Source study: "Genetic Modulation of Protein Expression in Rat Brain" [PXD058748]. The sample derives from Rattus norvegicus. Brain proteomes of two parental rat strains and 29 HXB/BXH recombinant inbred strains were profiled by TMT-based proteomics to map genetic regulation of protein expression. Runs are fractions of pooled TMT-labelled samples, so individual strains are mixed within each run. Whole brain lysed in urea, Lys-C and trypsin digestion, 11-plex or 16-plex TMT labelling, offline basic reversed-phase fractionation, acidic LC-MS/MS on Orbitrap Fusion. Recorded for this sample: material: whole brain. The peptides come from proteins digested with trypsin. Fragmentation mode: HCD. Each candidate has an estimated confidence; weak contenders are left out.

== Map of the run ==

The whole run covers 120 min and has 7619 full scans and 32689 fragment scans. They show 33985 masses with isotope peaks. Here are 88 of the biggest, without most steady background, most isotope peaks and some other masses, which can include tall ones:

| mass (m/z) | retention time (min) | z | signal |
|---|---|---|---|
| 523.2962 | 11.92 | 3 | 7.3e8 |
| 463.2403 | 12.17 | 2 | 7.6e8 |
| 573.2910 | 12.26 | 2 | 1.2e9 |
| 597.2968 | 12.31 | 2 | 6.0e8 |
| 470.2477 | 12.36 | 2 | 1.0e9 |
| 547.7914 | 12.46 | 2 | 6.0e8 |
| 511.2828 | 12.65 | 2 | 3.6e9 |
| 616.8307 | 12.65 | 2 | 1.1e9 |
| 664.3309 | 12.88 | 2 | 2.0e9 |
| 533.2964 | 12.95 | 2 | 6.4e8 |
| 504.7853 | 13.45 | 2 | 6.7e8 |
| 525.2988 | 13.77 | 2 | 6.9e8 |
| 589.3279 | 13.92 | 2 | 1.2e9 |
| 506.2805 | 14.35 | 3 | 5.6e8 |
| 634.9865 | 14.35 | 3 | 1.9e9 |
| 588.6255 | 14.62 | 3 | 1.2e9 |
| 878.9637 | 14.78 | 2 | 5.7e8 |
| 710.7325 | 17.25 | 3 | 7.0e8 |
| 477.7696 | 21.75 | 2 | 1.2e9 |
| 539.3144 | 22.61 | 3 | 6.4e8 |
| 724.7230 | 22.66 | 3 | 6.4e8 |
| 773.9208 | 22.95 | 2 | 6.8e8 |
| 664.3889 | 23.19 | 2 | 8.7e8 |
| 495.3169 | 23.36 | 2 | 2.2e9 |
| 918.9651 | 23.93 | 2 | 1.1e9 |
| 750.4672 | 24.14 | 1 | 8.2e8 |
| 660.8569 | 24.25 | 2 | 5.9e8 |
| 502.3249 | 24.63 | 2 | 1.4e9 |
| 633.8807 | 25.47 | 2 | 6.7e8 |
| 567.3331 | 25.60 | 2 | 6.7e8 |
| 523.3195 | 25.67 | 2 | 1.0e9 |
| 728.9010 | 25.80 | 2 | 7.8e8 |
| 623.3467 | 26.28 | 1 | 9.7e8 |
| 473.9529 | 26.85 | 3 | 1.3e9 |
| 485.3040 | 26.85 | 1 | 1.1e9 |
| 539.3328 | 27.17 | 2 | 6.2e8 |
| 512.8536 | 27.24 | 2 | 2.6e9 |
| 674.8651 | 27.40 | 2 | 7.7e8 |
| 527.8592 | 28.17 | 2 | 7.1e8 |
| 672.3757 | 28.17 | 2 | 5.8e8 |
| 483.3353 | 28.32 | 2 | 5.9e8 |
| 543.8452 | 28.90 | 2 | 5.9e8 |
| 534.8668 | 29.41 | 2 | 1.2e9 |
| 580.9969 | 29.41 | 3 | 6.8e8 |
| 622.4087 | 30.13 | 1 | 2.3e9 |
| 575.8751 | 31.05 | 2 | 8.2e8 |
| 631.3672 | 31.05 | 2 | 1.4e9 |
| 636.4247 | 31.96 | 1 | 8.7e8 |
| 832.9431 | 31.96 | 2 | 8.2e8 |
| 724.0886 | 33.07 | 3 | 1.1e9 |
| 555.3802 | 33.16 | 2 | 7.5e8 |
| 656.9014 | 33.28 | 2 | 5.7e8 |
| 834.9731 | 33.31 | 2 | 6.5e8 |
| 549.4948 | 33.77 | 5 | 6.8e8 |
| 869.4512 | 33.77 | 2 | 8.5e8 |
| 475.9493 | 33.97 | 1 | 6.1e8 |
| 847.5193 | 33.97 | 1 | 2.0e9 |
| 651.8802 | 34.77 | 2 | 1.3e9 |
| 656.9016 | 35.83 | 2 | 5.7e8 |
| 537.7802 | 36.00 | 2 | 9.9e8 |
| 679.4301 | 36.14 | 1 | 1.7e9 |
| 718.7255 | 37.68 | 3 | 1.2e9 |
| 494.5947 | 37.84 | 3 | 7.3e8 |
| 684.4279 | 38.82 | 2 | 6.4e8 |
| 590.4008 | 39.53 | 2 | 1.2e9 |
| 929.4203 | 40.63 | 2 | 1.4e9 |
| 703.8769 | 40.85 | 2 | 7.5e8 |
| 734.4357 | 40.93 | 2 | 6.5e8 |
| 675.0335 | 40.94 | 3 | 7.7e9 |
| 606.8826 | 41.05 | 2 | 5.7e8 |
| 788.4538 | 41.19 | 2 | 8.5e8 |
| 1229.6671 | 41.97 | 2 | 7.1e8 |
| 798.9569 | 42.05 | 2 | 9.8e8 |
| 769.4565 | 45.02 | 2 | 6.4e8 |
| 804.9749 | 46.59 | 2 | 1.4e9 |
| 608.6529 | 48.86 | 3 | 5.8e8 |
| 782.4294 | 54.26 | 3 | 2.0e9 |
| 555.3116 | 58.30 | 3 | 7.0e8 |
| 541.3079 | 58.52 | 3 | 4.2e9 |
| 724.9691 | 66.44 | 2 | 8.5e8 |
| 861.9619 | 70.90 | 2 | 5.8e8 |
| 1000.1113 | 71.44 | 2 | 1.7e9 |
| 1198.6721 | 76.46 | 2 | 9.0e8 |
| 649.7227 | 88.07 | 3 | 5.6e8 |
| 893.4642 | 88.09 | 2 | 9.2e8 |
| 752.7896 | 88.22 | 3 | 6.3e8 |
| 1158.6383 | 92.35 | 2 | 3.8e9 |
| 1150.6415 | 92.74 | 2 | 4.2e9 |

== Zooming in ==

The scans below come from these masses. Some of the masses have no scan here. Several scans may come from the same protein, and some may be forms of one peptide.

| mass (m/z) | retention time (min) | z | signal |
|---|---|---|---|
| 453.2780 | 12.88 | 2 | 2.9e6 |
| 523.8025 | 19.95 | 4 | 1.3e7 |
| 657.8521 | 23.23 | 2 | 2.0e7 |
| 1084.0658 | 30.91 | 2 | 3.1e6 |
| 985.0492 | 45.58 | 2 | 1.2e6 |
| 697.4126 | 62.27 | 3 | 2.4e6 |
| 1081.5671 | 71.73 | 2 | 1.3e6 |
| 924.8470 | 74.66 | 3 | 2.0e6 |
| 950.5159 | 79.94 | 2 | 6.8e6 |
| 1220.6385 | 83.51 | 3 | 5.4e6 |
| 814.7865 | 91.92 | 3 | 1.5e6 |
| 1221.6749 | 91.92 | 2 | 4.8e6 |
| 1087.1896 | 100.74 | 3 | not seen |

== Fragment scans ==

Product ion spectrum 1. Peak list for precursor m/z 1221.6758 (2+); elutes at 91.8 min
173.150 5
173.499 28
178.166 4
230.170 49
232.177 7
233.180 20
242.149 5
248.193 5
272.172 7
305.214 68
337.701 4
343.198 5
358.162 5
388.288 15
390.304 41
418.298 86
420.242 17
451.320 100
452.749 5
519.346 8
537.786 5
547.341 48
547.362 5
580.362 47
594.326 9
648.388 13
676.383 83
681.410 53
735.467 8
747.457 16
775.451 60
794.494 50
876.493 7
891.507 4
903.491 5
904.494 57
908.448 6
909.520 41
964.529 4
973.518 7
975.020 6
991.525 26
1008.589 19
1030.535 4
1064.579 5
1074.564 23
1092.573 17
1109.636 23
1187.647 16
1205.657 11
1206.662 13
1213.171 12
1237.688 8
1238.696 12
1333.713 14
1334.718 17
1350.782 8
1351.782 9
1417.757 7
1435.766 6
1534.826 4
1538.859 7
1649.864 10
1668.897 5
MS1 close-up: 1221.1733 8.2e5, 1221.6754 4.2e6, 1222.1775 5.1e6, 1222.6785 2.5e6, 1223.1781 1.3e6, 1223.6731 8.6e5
Hits:
1. [+304.2071]-LEEVESTLQTVDLTEK[+304.2071] (99%)
From: Breast carcinoma-amplified sequence 1 homolog (Bcas1, Q3ZB98)
Labelled peaks: 451.32 y(1), 418.30 b(1), 676.38 b(3), 305.21 intact tag, 775.45 b(4), 904.49 b(5), 681.41 y(3), 794.49 y(4), 547.34 b(2), 580.36 y(2), 390.30 a(1), 909.52 y(5), 991.53 b(6), 1109.64 y(7), 1074.56 b(7)-H2O, 1008.59 y(6), 1334.72 b(9) 13C, 1092.57 b(7), 1187.65 b(8)-H2O, 747.46 a(4), 1333.71 b(9), 648.39 a(3), 1206.66 b(8) 13C, 1213.17 prec-NH3++, 1238.70 y(8) 13C, 1205.66 b(8), 1351.78 y(9) 13C, 519.35 a(2), 1350.78 y(9), 1237.69 y(8), 973.52 b(6)-H2O, 1538.86 y(11), 242.15 int. LQ, 358.16 int. EEV, 343.20 int. TLQ, 1064.58 a(7), 891.51 y(5)-H2O

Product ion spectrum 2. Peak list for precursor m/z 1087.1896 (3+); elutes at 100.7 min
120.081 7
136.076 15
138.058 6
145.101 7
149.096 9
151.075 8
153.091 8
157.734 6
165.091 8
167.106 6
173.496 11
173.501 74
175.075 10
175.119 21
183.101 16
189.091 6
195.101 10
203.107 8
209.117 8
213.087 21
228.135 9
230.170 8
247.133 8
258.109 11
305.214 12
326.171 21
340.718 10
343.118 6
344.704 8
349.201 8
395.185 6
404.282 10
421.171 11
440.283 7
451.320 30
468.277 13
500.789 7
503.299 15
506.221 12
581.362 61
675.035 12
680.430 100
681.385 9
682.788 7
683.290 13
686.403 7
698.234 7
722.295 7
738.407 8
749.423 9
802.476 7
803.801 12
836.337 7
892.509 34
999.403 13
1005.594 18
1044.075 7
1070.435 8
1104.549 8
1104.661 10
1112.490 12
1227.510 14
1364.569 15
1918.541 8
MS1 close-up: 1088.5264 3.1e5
Hits:
1. [+304.2071]-YLVPDLVQEYIEEHDLYNSESEDR (99%)
From: Nicotinamide-nucleotide adenylyltransferase (Nmnat1, A0A8I6ANE3)
Labelled peaks: 680.43 b(3), 581.36 b(2), 892.51 b(5), 326.17 int. PDL, 213.09 int. PD, 175.12 y(1), 1005.59 b(6), 1364.57 y(11), 136.08 immonium Y, 1227.51 y(10), 999.40 y(8), 468.28 b(1), 305.21 intact tag, 1112.49 y(9), 506.22 y(4), 421.17 int. QEY, 258.11 int. QE, 1104.66 b(7), 228.14 int. VQ, 836.34 y(7), 682.79 y(11)++, 440.28 a(1), 722.30 y(6)

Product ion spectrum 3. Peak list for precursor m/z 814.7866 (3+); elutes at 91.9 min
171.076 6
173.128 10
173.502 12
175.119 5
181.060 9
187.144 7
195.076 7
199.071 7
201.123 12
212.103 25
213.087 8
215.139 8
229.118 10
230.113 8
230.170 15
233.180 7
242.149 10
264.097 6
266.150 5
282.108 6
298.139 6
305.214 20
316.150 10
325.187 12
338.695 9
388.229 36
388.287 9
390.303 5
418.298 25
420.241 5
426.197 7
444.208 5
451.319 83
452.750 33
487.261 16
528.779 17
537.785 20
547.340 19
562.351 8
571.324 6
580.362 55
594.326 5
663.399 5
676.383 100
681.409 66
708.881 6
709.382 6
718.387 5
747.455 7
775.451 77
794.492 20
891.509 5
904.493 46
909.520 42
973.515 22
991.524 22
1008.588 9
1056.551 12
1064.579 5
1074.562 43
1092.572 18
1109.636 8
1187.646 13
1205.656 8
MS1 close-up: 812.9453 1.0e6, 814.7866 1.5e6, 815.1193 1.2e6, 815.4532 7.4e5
The same neutral mass as scan 1, in a different charge state and at about the same time. Shared peaks include scan 1's b(8), y(1), y(2), y(3), y(4), y(5), y(6) and y(7).
Hits:
1. [+304.2071]-LEEVESTLQTVDLTEK[+304.2071] (99%)
From: Breast carcinoma-amplified sequence 1 homolog (Bcas1, Q3ZB98)
Labelled peaks: 676.38 b(3), 451.32 y(1), 775.45 b(4), 681.41 y(3), 580.36 y(2), 904.49 b(5), 1074.56 b(7)-H2O, 909.52 y(5), 212.10 int. QT-H2O, 418.30 b(1), 991.52 b(6), 973.52 b(6)-H2O, 305.21 intact tag, 794.49 y(4), 547.34 b(2), 1092.57 b(7), 1187.65 b(8)-H2O, 201.12 int. TV, 173.13 int. TV-CO, 229.12 int. EV, 242.15 int. LQ, 316.15 int. VES, 1008.59 y(6), 230.11 int. QT, 1205.66 b(8), 562.35 y(2)-H2O, 1109.64 y(7), 215.14 int. TL, 187.14 int. TL-CO, 747.46 a(4), 298.14 int. VES-H2O, 891.51 y(5)-H2O, 390.30 a(1), 663.40 y(3)-H2O, 1064.58 a(7), 444.21 int. QTVD

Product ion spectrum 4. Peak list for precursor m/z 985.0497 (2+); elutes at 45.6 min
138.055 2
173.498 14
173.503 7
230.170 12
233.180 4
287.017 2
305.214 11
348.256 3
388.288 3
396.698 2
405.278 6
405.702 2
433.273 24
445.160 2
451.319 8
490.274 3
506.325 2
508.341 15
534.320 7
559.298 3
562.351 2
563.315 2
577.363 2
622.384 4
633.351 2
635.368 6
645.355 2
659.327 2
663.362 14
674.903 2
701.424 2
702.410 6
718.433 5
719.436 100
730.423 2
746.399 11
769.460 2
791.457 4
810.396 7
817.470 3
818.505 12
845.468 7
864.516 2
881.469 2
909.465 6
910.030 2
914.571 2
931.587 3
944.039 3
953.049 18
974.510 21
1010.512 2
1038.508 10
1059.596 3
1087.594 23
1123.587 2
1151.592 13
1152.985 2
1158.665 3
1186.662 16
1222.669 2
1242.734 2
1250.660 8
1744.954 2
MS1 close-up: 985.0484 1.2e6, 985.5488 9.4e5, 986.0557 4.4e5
Hits:
1. [+304.2071]-QTEM[+15.9949]VELVPNGK[+304.2071] (99%)
From: Sodium-coupled neutral amino acid transporter 3 (Slc38a3, Q9JHZ9)
Labelled peaks: 719.44 y(4), 433.27 b(1), 1087.59 b(7)-CH4SO, 974.51 b(6)-CH4SO, 953.05 prec-CH4SO++, 1186.66 b(8)-CH4SO, 508.34 y(2), 663.36 b(3), 1151.59 b(7), 818.51 y(5), 305.21 intact tag, 746.40 b(4)-CH4SO, 1038.51 b(6), 451.32 y(1), 1250.66 b(8), 534.32 b(2), 845.47 b(5)-CH4SO, 810.40 b(4), 702.41 y(4)-NH3, 909.47 b(5), 635.37 a(3), 405.28 a(1), 622.38 y(3), 931.59 y(6), 1010.51 a(6), 1242.73 y(9)-CH4SO, 881.47 a(5), 645.36 b(3)-H2O, 506.33 a(2), 701.42 y(4)-H2O, 1222.67 a(8)

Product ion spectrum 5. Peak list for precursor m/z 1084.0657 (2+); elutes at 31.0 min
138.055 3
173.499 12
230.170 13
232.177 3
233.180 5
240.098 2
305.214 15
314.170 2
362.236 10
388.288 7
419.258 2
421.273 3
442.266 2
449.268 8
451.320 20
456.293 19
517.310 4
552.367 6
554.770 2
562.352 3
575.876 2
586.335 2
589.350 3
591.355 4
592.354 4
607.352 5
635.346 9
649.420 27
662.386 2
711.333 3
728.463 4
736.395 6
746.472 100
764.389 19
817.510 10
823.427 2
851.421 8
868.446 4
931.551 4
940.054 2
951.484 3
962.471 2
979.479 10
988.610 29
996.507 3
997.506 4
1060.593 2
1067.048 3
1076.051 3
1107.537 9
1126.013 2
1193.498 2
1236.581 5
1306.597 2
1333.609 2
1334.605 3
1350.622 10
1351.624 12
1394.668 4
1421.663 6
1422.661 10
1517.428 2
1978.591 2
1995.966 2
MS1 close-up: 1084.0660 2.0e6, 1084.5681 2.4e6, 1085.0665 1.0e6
Hits:
1. [+304.2071]-GSWESQQENAPPTK[+304.2071] (99%)
From: Transforming, acidic coiled-coil containing protein 2 (Tacc2, A0A0G2K598)
Labelled peaks: 746.47 y(4), 649.42 y(3), 451.32 y(1), 764.39 b(4), 305.21 intact tag, 1351.62 b(9) 13C, 817.51 y(5), 1350.62 b(9), 979.48 b(6), 362.24 b(1), 635.35 b(3), 1107.54 b(7), 851.42 b(5), 449.27 b(2), 736.40 a(4), 552.37 y(2), 1421.66 b(10), 607.35 a(3), 1236.58 b(8), 931.55 y(6), 728.46 y(4)-H2O, 951.48 a(6), 421.27 a(2), 823.43 a(5), 1060.59 y(7)

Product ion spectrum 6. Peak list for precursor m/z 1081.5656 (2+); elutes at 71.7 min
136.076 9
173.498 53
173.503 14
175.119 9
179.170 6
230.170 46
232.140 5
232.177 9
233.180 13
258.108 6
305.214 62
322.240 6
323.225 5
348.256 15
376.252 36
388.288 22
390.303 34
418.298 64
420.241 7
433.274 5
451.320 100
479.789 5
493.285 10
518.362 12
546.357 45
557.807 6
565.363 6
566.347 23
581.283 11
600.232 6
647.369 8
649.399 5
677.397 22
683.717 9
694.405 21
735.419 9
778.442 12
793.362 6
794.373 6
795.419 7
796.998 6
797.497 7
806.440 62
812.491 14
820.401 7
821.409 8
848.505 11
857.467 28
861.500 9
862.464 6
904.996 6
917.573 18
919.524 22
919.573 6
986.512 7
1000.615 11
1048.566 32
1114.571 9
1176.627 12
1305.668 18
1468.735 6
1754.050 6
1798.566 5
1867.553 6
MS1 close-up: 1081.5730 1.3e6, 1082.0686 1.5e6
Hits:
1. [+304.2071]-LQMELEQEYQDK[+304.2071] (99%)
From: 1-phosphatidylinositol 4,5-bisphosphate phosphodiesterase beta-1 (Plcb1, P10687)
Labelled peaks: 451.32 y(1), 418.30 b(1), 305.21 intact tag, 806.44 b(4), 546.36 b(2), 390.30 a(1), 1048.57 b(6), 857.47 y(4), 566.35 y(2), 677.40 b(3), 919.52 b(5), 694.41 y(3), 1305.67 b(8), 518.36 a(2), 778.44 a(4), 1176.63 b(7), 1114.57 y(6), 136.08 immonium Y, 986.51 y(5), 1468.74 b(9), 258.11 int. EQ, 649.40 a(3)

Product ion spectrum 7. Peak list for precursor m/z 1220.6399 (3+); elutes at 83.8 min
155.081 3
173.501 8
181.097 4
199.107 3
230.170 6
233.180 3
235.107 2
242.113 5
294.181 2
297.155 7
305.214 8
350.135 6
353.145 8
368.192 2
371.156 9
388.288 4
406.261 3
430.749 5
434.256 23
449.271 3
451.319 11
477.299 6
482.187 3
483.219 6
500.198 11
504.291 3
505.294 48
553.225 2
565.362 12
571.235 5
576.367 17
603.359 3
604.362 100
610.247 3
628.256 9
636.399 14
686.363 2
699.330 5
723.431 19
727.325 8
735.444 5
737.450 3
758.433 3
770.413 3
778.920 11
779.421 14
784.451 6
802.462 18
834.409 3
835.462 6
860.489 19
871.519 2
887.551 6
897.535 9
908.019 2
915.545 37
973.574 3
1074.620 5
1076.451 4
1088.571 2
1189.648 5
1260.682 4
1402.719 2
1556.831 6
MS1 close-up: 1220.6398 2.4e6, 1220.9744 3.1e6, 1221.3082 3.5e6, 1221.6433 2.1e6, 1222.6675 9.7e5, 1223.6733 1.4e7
Hits:
1. [+304.2071]-EAVPTLPGSEEAGVSFDLPAQADTLHSANK[+304.2071] (99%)
From: WASH complex subunit 2 (Washc2, Q80X08)
Labelled peaks: 604.36 b(3), 505.29 b(2), 915.55 b(6), 434.26 b(1), 860.49 y(5), 723.43 y(4), 802.46 b(5), 576.37 a(3), 636.40 y(3), 779.42 y(12)++ 13C, 565.36 y(2), 778.92 y(12)++, 500.20 int. PGSEE, 451.32 y(1), 897.54 b(6)-H2O, 371.16 int. PGSE, 305.21 intact tag, 297.16 int. PAQ, 1556.83 y(12), 350.14 int. SFD, 784.45 b(5)-H2O, 887.55 a(6), 477.30 a(2), 483.22 int. PAQAD, 835.46 y(13)++, 1074.62 y(7), 430.75 y(5)++, 1189.65 y(8), 571.24 int. PGSEEA, 242.11 int. PGS, 1260.68 y(9), 181.10 int. PT-H2O, 973.57 y(6), 770.41 y(12)-NH3++, 406.26 a(1), 199.11 int. PT, 155.08 int. PG, 686.36 y(10)-NH3++, 368.19 int. PAQA, 235.11 int. SF

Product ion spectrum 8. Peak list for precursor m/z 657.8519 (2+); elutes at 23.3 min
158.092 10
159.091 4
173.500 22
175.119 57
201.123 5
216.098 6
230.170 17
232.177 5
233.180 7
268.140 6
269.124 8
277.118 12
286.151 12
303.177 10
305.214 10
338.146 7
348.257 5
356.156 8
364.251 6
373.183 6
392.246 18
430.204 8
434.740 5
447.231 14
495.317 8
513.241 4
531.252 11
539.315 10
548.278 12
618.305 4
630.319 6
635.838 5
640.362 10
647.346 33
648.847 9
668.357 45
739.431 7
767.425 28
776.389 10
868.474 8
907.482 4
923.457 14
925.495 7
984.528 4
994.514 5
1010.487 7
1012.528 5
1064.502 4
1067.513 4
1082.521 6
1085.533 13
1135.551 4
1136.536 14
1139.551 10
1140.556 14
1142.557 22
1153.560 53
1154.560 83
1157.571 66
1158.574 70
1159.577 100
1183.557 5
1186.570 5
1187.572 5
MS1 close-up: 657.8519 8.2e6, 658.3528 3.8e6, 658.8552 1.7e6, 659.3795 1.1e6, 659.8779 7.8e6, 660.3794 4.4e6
Hits:
1. [+304.2071]-SFEVTGSQR (99%)
From: Ryanodine receptor 2 (Ryr2, B0LPN4)
Labelled peaks: 175.12 y(1), 668.36 b(3), 647.35 y(6), 767.43 b(4), 392.25 b(1), 923.46 y(8), 447.23 y(4), 548.28 y(5), 286.15 y(2)-NH3, 531.25 y(5)-NH3, 305.21 intact tag, 158.09 y(1)-NH3, 539.32 b(2), 303.18 y(2), 776.39 y(7), 640.36 a(3), 648.85 prec-H2O++, 868.47 b(5), 430.20 y(4)-NH3, 739.43 a(4), 925.50 b(6), 364.25 a(1), 630.32 y(6)-NH3, 373.18 y(3)-NH3, 994.51 b(7)-H2O, 1012.53 b(7), 907.48 b(6)-H2O, 984.53 a(7)

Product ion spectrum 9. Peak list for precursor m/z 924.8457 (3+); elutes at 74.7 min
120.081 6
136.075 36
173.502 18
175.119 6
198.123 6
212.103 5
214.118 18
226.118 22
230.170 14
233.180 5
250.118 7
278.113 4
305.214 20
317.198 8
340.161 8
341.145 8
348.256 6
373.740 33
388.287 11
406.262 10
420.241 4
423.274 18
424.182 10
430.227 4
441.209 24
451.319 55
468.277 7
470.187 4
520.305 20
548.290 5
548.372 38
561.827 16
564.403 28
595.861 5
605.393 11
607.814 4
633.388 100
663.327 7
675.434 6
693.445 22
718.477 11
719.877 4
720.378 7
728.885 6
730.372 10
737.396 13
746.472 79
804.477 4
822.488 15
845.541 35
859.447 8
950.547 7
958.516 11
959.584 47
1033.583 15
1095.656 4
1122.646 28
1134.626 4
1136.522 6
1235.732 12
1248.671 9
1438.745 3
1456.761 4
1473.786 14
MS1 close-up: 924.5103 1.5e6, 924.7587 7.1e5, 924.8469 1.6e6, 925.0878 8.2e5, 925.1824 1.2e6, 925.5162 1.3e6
Hits:
1. [+304.2071]-TNLIVNYLPQNM[+15.9949]TQEELK[+304.2071] (90%)
From: ELAV-like protein (rCG_53485, A6JRF8)
Labelled peaks: 633.39 b(3), 746.47 b(4), 451.32 y(1), 959.58 b(6), 136.08 immonium Y, 845.54 b(5), 1122.65 b(7), 564.40 y(2), 226.12 int. PQ, 693.45 y(3), 520.31 b(2), 305.21 intact tag, 214.12 int. VN, 822.49 y(4), 1033.58 y(6)-H2O, 1473.79 y(10)-CH4SO, 1235.73 b(8), 718.48 a(4), 605.39 a(3), 406.26 b(1), 1248.67 y(8)-CH4SO, 340.16 int. PQN, 250.12 int. NY-CO, 950.55 y(5), 675.43 y(3)-H2O, 198.12 int. PQ-CO, 278.11 int. NY, 1134.63 y(7)-CH4SO, 804.48 y(4)-H2O

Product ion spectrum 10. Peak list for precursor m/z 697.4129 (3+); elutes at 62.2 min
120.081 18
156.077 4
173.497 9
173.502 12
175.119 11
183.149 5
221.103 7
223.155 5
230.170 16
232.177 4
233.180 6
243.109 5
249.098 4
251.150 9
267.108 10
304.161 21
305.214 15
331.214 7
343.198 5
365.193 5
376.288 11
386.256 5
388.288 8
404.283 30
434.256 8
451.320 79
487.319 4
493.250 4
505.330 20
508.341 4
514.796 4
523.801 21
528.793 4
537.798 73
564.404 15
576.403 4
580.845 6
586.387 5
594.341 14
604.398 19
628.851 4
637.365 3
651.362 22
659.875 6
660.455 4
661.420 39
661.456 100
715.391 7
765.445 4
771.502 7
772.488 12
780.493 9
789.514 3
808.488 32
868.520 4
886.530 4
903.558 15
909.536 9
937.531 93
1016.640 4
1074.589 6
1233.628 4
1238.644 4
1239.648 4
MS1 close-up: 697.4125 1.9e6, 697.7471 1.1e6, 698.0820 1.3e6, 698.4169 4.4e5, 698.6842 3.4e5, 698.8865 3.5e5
Hits:
1. [+304.2071]-VTVGFEHLNQPIK[+304.2071] (99%)
From: Transmembrane protein 181 (Tmem181, A0A8I6GD86)
Labelled peaks: 661.46 y(3), 937.53 b(6), 451.32 y(1), 537.80 b(7)++, 661.42 b(4), 808.49 b(5), 404.28 b(1), 651.36 b(9)++, 505.33 b(2), 604.40 b(3), 120.08 immonium F, 564.40 y(2), 903.56 y(5), 305.21 intact tag, 594.34 b(8)++, 772.49 y(4)-NH3, 376.29 a(1), 267.11 int. EH, 251.15 int. HL, 780.49 a(5), 909.54 a(6), 715.39 b(10)++, 771.50 y(4)-H2O, 1074.59 b(7), 223.16 int. HL-CO, 586.39 b(3)-H2O, 365.19 int. HLN, 243.11 int. NQ, 1016.64 y(6), 487.32 b(2)-H2O, 249.10 int. EH-H2O, 886.53 y(5)-NH3, 528.79 b(7)-H2O++, 576.40 a(3), 493.25 int. HLNQ, 789.51 y(4)

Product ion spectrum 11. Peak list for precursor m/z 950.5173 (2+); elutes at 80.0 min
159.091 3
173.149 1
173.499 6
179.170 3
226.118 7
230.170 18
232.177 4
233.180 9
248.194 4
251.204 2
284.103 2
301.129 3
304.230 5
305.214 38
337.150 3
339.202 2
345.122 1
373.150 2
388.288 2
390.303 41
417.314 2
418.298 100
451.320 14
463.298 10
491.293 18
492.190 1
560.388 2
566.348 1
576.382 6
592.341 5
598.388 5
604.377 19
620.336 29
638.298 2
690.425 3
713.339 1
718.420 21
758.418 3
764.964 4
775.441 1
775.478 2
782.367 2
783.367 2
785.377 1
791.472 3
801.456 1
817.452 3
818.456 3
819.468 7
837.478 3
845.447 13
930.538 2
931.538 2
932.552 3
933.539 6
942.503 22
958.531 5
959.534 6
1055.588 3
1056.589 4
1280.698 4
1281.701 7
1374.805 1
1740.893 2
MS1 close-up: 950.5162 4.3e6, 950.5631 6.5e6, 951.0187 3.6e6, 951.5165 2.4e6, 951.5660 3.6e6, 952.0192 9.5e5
Hits:
1. [+304.2071]-WEPQLPSC[+57.0215]FK[+304.2071] (99%)
From: Complement component receptor 1-like protein (Cr1l, Q63135)
Labelled peaks: 305.21 intact tag, 620.34 b(2), 942.50 y(5), 491.29 b(1), 451.32 y(1), 845.45 b(4), 463.30 a(1), 959.53 b(5) 13C, 598.39 y(2), 958.53 b(5), 592.34 a(2), 1280.70 y(8), 758.42 y(3), 159.09 immonium W, 817.45 a(4), 1055.59 b(6), 931.54 a(5) 13C, 930.54 a(5), 339.20 int. PQL, 345.12 int. PSC[+57.0215], 492.19 int. PSC[+57.0215]F

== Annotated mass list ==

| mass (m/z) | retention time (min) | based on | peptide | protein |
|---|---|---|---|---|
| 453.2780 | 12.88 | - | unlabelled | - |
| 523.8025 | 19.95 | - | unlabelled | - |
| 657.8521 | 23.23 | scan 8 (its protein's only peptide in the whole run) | [+304.2071]-SFEVTGSQR | Ryr2 (rests on one peptide) |
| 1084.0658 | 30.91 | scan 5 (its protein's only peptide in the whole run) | [+304.2071]-GSWESQQENAPPTK[+304.2071] | Tacc2 (rests on one peptide) |
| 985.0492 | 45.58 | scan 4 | [+304.2071]-QTEM[+15.9949]VELVPNGK[+304.2071] | Slc38a3 |
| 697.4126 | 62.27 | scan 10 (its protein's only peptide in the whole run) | [+304.2071]-VTVGFEHLNQPIK[+304.2071] | Tmem181 (rests on one peptide) |
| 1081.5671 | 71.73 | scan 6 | [+304.2071]-LQMELEQEYQDK[+304.2071] | Plcb1 |
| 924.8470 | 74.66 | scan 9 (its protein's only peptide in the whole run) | [+304.2071]-TNLIVNYLPQNM[+15.9949]TQEELK[+304.2071] | ELAV-like protein (A6JRF8) (rests on one peptide) |
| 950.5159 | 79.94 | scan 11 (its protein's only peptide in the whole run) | [+304.2071]-WEPQLPSC[+57.0215]FK[+304.2071] | Cr1l (rests on one peptide) |
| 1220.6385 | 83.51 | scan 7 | [+304.2071]-EAVPTLPGSEEAGVSFDLPAQADTLHSANK[+304.2071] | Washc2 |
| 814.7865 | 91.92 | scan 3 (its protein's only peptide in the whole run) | [+304.2071]-LEEVESTLQTVDLTEK[+304.2071] | Bcas1 (rests on one peptide) |
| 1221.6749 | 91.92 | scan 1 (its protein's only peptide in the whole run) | [+304.2071]-LEEVESTLQTVDLTEK[+304.2071] | Bcas1 (rests on one peptide) |
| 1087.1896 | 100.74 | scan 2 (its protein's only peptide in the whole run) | [+304.2071]-YLVPDLVQEYIEEHDLYNSESEDR | Nmnat1 (rests on one peptide) |